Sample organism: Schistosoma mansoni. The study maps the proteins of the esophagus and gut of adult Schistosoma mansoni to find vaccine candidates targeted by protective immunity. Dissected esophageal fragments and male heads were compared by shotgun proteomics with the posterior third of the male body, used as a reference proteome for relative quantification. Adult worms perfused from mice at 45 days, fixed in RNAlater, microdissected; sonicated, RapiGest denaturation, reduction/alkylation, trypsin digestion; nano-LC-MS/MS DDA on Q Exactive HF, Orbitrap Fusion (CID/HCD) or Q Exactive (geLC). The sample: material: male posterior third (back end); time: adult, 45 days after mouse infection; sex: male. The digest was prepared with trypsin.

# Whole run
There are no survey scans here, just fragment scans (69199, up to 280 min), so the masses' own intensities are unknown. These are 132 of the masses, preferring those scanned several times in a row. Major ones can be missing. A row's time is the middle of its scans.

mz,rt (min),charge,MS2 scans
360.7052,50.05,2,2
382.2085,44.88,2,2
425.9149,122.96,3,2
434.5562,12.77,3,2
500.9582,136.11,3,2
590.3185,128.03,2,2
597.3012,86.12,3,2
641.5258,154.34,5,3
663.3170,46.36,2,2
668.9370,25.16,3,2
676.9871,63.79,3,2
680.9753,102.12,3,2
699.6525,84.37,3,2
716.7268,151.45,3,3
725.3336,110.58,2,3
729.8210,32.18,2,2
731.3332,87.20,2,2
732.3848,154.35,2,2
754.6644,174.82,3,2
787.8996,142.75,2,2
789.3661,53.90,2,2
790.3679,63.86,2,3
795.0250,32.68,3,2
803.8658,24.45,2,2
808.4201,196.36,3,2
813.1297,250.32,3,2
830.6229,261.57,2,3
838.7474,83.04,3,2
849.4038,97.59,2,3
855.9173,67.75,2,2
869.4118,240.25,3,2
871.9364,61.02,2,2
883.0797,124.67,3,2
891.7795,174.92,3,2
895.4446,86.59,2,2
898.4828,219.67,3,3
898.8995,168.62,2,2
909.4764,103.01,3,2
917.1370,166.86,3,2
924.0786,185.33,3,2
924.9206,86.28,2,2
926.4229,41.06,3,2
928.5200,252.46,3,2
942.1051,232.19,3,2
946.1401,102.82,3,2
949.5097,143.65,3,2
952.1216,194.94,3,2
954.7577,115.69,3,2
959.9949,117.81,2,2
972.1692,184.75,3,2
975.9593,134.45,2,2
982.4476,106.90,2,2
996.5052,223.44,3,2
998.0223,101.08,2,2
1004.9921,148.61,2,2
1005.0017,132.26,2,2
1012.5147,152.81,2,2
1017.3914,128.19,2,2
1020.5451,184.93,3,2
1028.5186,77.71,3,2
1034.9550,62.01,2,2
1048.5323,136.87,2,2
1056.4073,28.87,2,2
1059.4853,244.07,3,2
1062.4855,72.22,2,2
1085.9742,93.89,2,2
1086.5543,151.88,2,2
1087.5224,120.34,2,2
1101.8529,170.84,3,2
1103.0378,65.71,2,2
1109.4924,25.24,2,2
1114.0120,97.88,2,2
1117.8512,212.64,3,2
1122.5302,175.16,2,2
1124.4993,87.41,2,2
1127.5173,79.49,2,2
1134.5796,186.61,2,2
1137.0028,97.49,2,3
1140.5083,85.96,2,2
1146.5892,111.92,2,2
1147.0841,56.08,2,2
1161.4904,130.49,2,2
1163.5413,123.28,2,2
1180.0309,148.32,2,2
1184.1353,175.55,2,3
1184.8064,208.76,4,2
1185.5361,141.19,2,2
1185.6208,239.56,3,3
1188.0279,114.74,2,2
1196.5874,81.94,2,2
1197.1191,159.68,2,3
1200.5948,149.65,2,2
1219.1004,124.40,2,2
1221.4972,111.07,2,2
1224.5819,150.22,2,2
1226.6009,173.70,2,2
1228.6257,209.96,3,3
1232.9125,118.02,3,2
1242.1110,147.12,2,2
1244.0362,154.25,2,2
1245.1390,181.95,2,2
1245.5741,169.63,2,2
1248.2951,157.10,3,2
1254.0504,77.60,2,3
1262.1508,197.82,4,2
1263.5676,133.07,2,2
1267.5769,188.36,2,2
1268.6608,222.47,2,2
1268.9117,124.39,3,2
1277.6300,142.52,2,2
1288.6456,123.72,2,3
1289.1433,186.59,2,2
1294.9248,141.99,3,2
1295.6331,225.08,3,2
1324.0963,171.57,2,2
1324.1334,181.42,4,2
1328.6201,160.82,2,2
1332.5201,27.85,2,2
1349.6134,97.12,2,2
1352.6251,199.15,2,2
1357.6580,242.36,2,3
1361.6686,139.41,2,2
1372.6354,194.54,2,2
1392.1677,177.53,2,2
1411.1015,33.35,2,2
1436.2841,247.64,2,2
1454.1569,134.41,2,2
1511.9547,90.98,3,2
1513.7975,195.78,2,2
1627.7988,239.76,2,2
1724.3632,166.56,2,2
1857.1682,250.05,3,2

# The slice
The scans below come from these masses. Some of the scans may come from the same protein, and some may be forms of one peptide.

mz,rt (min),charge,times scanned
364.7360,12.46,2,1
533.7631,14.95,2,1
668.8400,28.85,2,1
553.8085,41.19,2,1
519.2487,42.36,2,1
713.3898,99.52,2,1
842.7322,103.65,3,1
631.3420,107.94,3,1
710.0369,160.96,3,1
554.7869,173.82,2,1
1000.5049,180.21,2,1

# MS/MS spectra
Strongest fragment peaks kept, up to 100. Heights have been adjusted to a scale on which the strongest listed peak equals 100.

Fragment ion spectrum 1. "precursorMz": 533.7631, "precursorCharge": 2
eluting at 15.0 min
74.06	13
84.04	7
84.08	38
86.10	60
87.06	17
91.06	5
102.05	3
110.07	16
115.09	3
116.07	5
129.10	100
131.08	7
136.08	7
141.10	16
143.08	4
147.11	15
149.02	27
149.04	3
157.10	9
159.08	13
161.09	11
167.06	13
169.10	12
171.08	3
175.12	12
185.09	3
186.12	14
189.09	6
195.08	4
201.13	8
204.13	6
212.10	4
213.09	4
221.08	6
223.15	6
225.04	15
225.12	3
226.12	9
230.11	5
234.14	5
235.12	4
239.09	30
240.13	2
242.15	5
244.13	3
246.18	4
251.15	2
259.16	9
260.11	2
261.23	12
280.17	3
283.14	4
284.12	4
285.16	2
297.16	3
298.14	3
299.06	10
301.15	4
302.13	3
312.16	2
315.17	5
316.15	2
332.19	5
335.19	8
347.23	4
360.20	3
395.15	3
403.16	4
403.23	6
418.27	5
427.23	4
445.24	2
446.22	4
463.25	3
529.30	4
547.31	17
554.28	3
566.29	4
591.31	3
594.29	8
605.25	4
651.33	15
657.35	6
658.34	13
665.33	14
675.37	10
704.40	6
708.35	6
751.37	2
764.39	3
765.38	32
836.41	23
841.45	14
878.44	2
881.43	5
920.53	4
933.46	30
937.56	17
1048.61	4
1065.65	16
Sequence: KQTSC[Carbamidomethyl]DLSK
ID confidence: weak, 45%
Other possibilities: none in contention
Protein: RAP domain-containing protein (A0A5K4F8J1), if the peptide is right
Annotation:
| m/z | ion |
|---|---|
| 147.11 | y1 |
| 234.14 | y2 |
| 347.23 | y3 |
| 445.24 | b4 |
| 129.10 | y1-H2O |
| 605.25 | y5-NH3 |
| 240.13 | b2-NH3 |
| 427.23 | b4-H2O |
| 84.04 | imm. Q-NH3 |
| 84.08 | imm. K-NH3 |
| 86.10 | imm. L/I |

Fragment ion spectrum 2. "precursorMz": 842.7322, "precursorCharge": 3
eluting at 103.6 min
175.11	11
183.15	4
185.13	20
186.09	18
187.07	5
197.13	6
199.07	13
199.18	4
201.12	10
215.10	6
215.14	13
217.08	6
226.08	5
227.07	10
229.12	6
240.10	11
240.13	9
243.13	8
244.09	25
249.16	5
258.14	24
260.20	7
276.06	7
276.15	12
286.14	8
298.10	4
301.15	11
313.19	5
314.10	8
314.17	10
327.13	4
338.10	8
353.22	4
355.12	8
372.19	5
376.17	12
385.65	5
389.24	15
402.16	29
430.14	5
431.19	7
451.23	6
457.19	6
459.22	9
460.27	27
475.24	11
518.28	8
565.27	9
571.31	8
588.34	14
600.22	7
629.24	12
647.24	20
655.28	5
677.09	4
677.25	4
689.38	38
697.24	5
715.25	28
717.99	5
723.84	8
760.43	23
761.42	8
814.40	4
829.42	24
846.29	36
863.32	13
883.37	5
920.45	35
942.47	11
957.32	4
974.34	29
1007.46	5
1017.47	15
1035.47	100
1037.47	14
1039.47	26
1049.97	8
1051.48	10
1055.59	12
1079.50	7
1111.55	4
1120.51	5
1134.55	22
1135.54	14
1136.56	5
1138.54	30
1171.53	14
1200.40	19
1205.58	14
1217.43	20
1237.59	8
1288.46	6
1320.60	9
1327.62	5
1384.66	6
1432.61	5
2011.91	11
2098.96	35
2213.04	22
Sequence: unidentified

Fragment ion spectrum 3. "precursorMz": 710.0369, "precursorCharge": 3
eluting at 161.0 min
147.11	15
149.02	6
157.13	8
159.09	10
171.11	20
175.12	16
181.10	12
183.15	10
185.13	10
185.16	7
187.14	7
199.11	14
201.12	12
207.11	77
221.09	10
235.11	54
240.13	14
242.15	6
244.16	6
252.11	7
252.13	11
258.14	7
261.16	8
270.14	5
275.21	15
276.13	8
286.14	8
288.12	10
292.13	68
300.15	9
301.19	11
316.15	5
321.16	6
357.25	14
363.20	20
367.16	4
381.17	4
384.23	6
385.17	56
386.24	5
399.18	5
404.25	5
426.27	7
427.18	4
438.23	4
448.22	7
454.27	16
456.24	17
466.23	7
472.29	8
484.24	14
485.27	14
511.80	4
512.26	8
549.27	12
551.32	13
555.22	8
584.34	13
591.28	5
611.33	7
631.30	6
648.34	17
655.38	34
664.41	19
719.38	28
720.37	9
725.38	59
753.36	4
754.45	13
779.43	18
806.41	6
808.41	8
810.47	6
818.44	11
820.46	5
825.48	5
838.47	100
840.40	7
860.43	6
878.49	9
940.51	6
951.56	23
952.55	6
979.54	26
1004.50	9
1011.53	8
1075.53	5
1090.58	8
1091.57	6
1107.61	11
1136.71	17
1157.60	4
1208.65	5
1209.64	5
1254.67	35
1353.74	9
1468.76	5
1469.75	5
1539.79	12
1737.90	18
Sequence: AYGVPTADVFQTVDLFEKK
ID confidence: very strong, 99%
Other possibilities: none in contention
Protein: Transgelin (G4M0V2)
Annotation:
| m/z | ion |
|---|---|
| 147.11 | y1 |
| 275.21 | y2 |
| 404.25 | y3 |
| 551.32 | y4 |
| 664.41 | y5 |
| 779.43 | y6 |
| 878.49 | y7 |
| 979.54 | y8 |
| 1107.61 | y9 |
| 1254.67 | y10 |
| 1353.74 | y11 |
| 1468.76 | y12 |
| 1539.79 | y13 |
| 1737.90 | y15 |
| 235.11 | b2 |
| 292.13 | b3 |
| 386.24 | y3-H2O |
| 1090.58 | y9-NH3 |
| 207.11 | a2 |
| 252.13 | int(PTA-H2O) |
| 270.14 | int(PTA) |
| 286.14 | int(ADV) |
| 288.12 | int(TAD) |
| 316.15 | int(TVD) |
| 385.17 | int(PTAD) |
| 484.24 | int(PTADV) |
| 631.30 | int(PTADVF) |

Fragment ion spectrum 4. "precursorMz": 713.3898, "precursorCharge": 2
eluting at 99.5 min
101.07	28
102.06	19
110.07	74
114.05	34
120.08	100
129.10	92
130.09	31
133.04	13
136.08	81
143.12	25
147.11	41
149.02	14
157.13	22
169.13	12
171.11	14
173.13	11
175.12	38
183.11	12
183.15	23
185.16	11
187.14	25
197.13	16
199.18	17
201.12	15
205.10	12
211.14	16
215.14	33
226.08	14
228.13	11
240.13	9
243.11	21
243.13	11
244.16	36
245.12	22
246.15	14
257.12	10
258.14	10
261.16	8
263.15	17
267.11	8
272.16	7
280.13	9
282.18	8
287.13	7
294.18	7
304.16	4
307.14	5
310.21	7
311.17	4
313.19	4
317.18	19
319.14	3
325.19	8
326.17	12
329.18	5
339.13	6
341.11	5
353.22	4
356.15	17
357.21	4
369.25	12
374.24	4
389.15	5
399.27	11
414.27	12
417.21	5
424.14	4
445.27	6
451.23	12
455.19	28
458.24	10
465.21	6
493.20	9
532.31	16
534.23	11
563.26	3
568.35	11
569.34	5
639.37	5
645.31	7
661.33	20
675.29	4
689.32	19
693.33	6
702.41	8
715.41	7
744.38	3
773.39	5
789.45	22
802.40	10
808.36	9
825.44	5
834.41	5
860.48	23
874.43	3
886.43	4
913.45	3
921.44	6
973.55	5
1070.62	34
Sequence: [Acetyl]-ANQPLASGLSAQVK
ID confidence: very strong, 99%
Other possibilities: none in contention
Protein: Transgelin (G4M0V2)
Annotation:
| m/z | ion |
|---|---|
| 147.11 | y1 |
| 374.24 | y3 |
| 445.27 | y4 |
| 532.31 | y5 |
| 702.41 | y7 |
| 789.45 | y8 |
| 860.48 | y9 |
| 1070.62 | y11 |
| 114.05 | b1 |
| 356.15 | b3 |
| 129.10 | y1-H2O |
| 130.09 | y1-NH3 |
| 357.21 | y3-NH3 |
| 339.13 | b3-NH3 |
| 101.07 | imm. Q |

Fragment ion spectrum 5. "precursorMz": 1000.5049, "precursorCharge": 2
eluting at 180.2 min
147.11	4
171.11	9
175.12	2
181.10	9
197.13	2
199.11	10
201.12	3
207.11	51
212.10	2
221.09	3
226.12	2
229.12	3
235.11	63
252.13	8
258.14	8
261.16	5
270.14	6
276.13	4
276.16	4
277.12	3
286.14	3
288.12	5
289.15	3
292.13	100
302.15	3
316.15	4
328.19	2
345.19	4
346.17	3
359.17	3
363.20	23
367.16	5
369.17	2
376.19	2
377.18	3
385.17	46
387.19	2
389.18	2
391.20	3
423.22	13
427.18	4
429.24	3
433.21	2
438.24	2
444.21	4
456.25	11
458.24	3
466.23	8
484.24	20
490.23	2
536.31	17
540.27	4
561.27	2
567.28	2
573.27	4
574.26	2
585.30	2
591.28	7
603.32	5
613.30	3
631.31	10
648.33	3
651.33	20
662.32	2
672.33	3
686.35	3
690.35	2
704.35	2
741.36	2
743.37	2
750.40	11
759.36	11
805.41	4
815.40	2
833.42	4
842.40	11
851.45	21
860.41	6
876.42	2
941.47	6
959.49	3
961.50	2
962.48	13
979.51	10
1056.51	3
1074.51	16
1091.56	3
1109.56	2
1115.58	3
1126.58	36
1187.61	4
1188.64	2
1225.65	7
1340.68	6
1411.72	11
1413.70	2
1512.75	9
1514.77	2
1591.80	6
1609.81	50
Compared with scan 3, this peptide measures about 128.09 Da lighter. Recurring here: scan 3's b2, b3 and y1. Moved by the same mass: scan 3's y3 to 276.16 (y2 here), y4 to 423.22 (y3 here), y5 to 536.31 (y4 here), y6 to 651.33 (y5 here), y7 to 750.40 (y6 here).
Sequence: AYGVPTADVFQTVDLFEK
ID confidence: very strong, 99%
Other possibilities: none in contention
Protein: Transgelin (G4M0V2)
Annotation:
| m/z | ion |
|---|---|
| 147.11 | y1 |
| 276.16 | y2 |
| 423.22 | y3 |
| 536.31 | y4 |
| 651.33 | y5 |
| 750.40 | y6 |
| 851.45 | y7 |
| 979.51 | y8 |
| 1126.58 | y9 |
| 1225.65 | y10 |
| 1340.68 | y11 |
| 1411.72 | y12 |
| 1512.75 | y13 |
| 1609.81 | y14 |
| 805.41 | y14^2 |
| 235.11 | b2 |
| 292.13 | b3 |
| 391.20 | b4 |
| 258.14 | y2-H2O |
| 961.50 | y8-H2O |
| 962.48 | y8-NH3 |
| 1109.56 | y9-NH3 |
| 662.32 | y11-NH3^2 |
| 1591.80 | y14-H2O |
| 207.11 | a2 |
| 363.20 | a4 |
| 171.11 | int(PT-CO) |
| 181.10 | int(PT-H2O) |
| 197.13 | int(VP) |
| 199.11 | int(PT) |
| 201.12 | int(TV) |
| 221.09 | int(YG) |
| 229.12 | int(DL) |
| 252.13 | int(PTA-H2O) |
| 261.16 | int(LF) |
| 270.14 | int(PTA) |
| 276.13 | int(FQ) |
| 286.14 | int(ADV) |
| 288.12 | int(TAD) |
| 316.15 | int(TVD) |
| 328.19 | int(VDL) |
| 376.19 | int(DLF) |
| 377.18 | int(FQT) |
| 385.17 | int(PTAD) |
| 433.21 | int(ADVF) |
| 444.21 | int(QTVD) |
| 484.24 | int(PTADV) |
| 490.23 | int(DVFQ) |
| 631.31 | int(PTADVF) |

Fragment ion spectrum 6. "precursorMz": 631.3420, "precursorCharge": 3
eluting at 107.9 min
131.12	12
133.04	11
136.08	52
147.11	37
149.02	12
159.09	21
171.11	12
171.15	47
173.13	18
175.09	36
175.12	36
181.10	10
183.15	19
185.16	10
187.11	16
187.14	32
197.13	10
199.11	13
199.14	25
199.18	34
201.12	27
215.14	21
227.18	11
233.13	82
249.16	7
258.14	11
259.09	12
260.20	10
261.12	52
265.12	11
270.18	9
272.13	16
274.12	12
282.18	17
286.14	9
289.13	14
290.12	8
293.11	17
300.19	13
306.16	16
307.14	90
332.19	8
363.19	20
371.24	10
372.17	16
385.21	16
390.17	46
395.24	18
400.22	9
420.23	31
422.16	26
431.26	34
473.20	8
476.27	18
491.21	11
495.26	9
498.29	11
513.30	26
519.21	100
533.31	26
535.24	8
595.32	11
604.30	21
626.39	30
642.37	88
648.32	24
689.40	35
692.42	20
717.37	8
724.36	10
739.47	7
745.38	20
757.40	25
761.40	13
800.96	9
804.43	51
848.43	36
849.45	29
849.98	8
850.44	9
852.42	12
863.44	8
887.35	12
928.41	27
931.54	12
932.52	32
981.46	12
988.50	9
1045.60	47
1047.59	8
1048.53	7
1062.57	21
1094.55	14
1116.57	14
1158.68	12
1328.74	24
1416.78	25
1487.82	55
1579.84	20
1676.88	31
Sequence: SKPYEEILKDGVLLC[Carbamidomethyl]K
ID confidence: very strong, 99%
Other possibilities: none in contention
Protein: Transgelin (G4M0V2)
Annotation:
| m/z | ion |
|---|---|
| 147.11 | y1 |
| 307.14 | y2 |
| 420.23 | y3 |
| 533.31 | y4 |
| 689.40 | y6 |
| 804.43 | y7 |
| 932.52 | y8 |
| 1045.60 | y9 |
| 1158.68 | y10 |
| 1416.78 | y12 |
| 1579.84 | y13 |
| 1676.88 | y14 |
| 289.13 | y2-H2O |
| 290.12 | y2-NH3 |
| 199.11 | b2-NH3 |
| 270.18 | int(GVL) |
| 272.13 | int(DGV) |
| 372.17 | int(EEI) |
| 385.21 | int(DGVL) |
| 390.17 | int(PYE) |
| 400.22 | int(KDGV) |
| 422.16 | int(YEE) |
| 519.21 | int(PYEE) |
| 535.24 | int(YEEI) |
| 133.04 | imm. C(cam) |
| 136.08 | imm. Y |
Probable second peptide in the scan: VVTLSLGDLSEK [z=2] - b2 199.14, b3 300.19, y3 363.19, y4 476.27, y6 648.32, y8 848.43

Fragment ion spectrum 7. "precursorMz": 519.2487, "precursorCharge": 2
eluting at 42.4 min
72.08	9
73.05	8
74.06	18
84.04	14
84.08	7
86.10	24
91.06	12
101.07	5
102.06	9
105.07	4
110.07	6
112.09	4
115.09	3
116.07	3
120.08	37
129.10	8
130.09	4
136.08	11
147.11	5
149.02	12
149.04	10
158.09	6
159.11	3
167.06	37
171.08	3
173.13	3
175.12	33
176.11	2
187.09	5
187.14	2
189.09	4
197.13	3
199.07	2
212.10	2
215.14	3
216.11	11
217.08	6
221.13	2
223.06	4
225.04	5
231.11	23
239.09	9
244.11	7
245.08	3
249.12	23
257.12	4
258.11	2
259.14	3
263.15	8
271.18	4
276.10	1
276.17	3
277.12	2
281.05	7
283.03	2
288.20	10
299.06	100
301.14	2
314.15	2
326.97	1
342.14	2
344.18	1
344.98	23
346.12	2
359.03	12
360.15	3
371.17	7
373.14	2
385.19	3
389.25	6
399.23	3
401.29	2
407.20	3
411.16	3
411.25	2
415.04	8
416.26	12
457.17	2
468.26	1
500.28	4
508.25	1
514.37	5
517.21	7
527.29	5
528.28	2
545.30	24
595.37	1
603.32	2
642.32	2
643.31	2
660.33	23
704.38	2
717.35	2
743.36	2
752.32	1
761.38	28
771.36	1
Sequence: EFTDEQLR
ID confidence: very strong, 99%
Other possibilities: none in contention
Protein: Transgelin (G4M0V2)
Annotation:
| m/z | ion |
|---|---|
| 175.12 | y1 |
| 288.20 | y2 |
| 416.26 | y3 |
| 545.30 | y4 |
| 660.33 | y5 |
| 761.38 | y6 |
| 277.12 | b2 |
| 158.09 | y1-NH3 |
| 271.18 | y2-NH3 |
| 399.23 | y3-NH3 |
| 527.29 | y4-H2O |
| 642.32 | y5-H2O |
| 643.31 | y5-NH3 |
| 743.36 | y6-H2O |
| 360.15 | b3-H2O |
| 102.06 | a1 |
| 249.12 | a2 |
| 346.12 | int(TDE) |
| 74.06 | imm. T |
| 84.04 | imm. E-H2O |
| 86.10 | imm. L/I |
| 101.07 | imm. Q |
| 112.09 | imm. R-NH3 |
| 120.08 | imm. F |

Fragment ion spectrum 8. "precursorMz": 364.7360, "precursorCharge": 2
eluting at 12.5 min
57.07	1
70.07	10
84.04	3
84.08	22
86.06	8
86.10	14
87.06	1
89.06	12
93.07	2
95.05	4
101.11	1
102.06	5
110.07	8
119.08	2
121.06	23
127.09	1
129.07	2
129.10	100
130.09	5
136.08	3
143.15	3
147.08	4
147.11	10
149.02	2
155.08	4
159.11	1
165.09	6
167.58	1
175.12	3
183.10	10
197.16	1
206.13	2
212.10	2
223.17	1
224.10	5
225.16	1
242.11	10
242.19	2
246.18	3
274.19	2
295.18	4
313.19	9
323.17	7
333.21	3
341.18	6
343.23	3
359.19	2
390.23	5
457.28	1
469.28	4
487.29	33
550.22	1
Sequence: LKPGSVK
ID confidence: very strong, 99%
Other possibilities: none in contention
Protein: Transgelin (G4M0V2)
Annotation:
| m/z | ion |
|---|---|
| 147.11 | y1 |
| 246.18 | y2 |
| 333.21 | y3 |
| 390.23 | y4 |
| 487.29 | y5 |
| 242.19 | b2 |
| 129.10 | y1-H2O |
| 130.09 | y1-NH3 |
| 469.28 | y5-H2O |
| 225.16 | b2-NH3 |
| 224.10 | int(PGS-H2O) |
| 242.11 | int(PGS) |
| 341.18 | int(PGSV) |
| 70.07 | imm. P |
| 84.08 | imm. K-NH3 |
| 86.10 | imm. L/I |
| 101.11 | imm. K |

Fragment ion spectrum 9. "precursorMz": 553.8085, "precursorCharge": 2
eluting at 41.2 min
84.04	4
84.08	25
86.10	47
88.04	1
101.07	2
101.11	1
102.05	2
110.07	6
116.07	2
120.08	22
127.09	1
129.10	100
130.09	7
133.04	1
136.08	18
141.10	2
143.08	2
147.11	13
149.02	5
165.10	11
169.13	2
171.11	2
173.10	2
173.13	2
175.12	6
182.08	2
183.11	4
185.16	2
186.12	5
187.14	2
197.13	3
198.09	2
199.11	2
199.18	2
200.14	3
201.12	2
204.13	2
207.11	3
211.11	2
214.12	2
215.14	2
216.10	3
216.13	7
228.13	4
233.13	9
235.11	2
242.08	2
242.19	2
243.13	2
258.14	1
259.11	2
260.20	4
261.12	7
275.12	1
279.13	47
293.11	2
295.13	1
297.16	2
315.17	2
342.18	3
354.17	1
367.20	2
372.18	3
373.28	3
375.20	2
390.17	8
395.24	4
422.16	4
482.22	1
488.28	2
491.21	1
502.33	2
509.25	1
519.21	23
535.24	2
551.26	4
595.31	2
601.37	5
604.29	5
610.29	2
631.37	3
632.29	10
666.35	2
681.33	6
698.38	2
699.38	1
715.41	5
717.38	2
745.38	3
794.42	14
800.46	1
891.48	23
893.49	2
Compared with scan 6, this peptide measures about 785.40 Da lighter. Recurring here: that scan's y1. Moved by the same mass: that scan's y9 to 260.20 (y2 here), y10 to 373.28 (y3 here), y12 to 631.37 (y5 here), y14 to 891.48 (y7 here).
Sequence: SKPYEEILK
ID confidence: very strong, 99%
Other possibilities: none in contention
Protein: Transgelin (G4M0V2)
Annotation:
| m/z | ion |
|---|---|
| 147.11 | y1 |
| 260.20 | y2 |
| 373.28 | y3 |
| 502.33 | y4 |
| 631.37 | y5 |
| 794.42 | y6 |
| 891.48 | y7 |
| 216.13 | b2 |
| 129.10 | y1-H2O |
| 130.09 | y1-NH3 |
| 242.19 | y2-H2O |
| 199.11 | b2-NH3 |
| 354.17 | int(EEI-H2O) |
| 372.18 | int(EEI) |
| 390.17 | int(PYE) |
| 422.16 | int(YEE) |
| 519.21 | int(PYEE) |
| 535.24 | int(YEEI) |
| 632.29 | int(PYEEI) |
| 84.04 | imm. E-H2O |
| 84.08 | imm. K-NH3 |
| 86.10 | imm. L/I |
| 101.11 | imm. K |
| 102.05 | imm. E |
| 136.08 | imm. Y |

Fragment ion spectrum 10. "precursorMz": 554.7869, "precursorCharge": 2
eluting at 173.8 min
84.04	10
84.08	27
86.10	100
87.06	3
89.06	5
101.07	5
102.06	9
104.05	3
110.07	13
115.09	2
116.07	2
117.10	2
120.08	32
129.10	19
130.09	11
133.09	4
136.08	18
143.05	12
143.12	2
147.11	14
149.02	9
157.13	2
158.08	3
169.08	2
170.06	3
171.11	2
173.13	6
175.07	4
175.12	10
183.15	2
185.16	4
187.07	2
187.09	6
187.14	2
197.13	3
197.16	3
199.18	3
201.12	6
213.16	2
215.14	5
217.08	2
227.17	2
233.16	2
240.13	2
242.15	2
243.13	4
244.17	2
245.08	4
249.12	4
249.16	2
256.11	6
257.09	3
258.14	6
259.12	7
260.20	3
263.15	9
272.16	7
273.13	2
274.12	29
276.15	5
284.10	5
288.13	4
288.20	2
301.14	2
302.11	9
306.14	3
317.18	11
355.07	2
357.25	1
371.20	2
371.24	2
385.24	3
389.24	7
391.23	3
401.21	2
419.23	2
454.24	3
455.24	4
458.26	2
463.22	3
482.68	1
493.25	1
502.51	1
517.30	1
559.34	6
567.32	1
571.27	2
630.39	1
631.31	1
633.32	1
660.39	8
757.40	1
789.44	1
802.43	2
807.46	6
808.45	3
Sequence: WDKC[Carbamidomethyl]KMIK
ID confidence: weak, 45%
Other possibilities: none in contention
Protein: Putative von Willebrand factor type A domain-containing protein (A0A3Q0KQV0), if the peptide is right
Annotation:
| m/z | ion |
|---|---|
| 147.11 | y1 |
| 260.20 | y2 |
| 391.23 | y3 |
| 302.11 | b2 |
| 129.10 | y1-H2O |
| 130.09 | y1-NH3 |
| 284.10 | b2-H2O |
| 274.12 | a2 |
| 84.08 | imm. K-NH3 |
| 86.10 | imm. L/I |
| 104.05 | imm. M |

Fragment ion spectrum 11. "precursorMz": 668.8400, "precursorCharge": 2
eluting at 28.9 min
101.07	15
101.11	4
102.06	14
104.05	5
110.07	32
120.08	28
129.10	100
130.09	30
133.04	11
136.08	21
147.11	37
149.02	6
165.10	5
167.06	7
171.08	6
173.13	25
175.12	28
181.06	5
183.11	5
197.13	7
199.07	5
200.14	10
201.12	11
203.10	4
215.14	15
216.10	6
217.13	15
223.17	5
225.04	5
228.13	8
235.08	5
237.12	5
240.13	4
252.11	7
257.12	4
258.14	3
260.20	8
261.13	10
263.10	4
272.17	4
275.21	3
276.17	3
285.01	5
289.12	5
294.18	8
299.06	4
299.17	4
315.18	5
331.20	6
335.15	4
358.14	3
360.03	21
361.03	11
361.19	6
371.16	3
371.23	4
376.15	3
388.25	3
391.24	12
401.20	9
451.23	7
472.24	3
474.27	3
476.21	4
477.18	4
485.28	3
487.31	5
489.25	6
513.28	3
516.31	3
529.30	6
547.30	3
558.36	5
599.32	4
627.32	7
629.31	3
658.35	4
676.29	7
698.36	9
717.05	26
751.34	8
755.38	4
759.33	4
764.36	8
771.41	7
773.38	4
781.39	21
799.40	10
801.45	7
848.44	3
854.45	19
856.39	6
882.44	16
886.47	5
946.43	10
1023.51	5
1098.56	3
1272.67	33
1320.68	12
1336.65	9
Sequence: RINENATM[Oxidation]PFK
ID confidence: very strong, 99%
Other possibilities: none in contention
Protein: Transgelin (G4M0V2)
Annotation:
| m/z | ion |
|---|---|
| 147.11 | y1 |
| 294.18 | y2 |
| 391.24 | y3 |
| 513.28 | b4 |
| 627.32 | b5 |
| 698.36 | b6 |
| 799.40 | b7 |
| 946.43 | b8 |
| 129.10 | y1-H2O |
| 130.09 | y1-NH3 |
| 276.17 | y2-H2O |
| 474.27 | y4-CH4SO |
| 781.39 | b7-H2O |
| 882.44 | b8-CH4SO |
| 599.32 | a5 |
| 771.41 | a7 |
| 101.11 | imm. K |
| 102.06 | imm. E |
| 104.05 | imm. M |
| 120.08 | imm. F |

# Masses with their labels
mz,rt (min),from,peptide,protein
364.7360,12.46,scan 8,LKPGSVK,Transgelin (G4M0V2)
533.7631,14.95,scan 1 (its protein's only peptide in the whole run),KQTSC[Carbamidomethyl]DLSK (only a guess),"RAP domain-containing protein (A0A5K4F8J1), if the peptide is right (rests on one peptide)"
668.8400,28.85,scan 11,RINENATM[Oxidation]PFK,Transgelin (G4M0V2)
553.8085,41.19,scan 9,SKPYEEILK,Transgelin (G4M0V2)
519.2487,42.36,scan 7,EFTDEQLR,Transgelin (G4M0V2)
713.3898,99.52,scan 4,[Acetyl]-ANQPLASGLSAQVK,Transgelin (G4M0V2)
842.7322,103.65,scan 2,no label,-
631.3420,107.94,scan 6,SKPYEEILKDGVLLC[Carbamidomethyl]K,Transgelin (G4M0V2)
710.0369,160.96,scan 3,AYGVPTADVFQTVDLFEKK,Transgelin (G4M0V2)
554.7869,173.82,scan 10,WDKC[Carbamidomethyl]KMIK (only a guess),"Putative von Willebrand factor type A domain-containing protein (A0A3Q0KQV0), if the peptide is right"
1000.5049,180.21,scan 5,AYGVPTADVFQTVDLFEK,Transgelin (G4M0V2)

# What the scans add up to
- Scans 3, 4, 5, 6, 7, 8, 9 and 11: 8 peptides of Transgelin (G4M0V2). These scans cover residues 2-15, 45-60, 65-82, 96-114 and 152-159 of its 190 residues.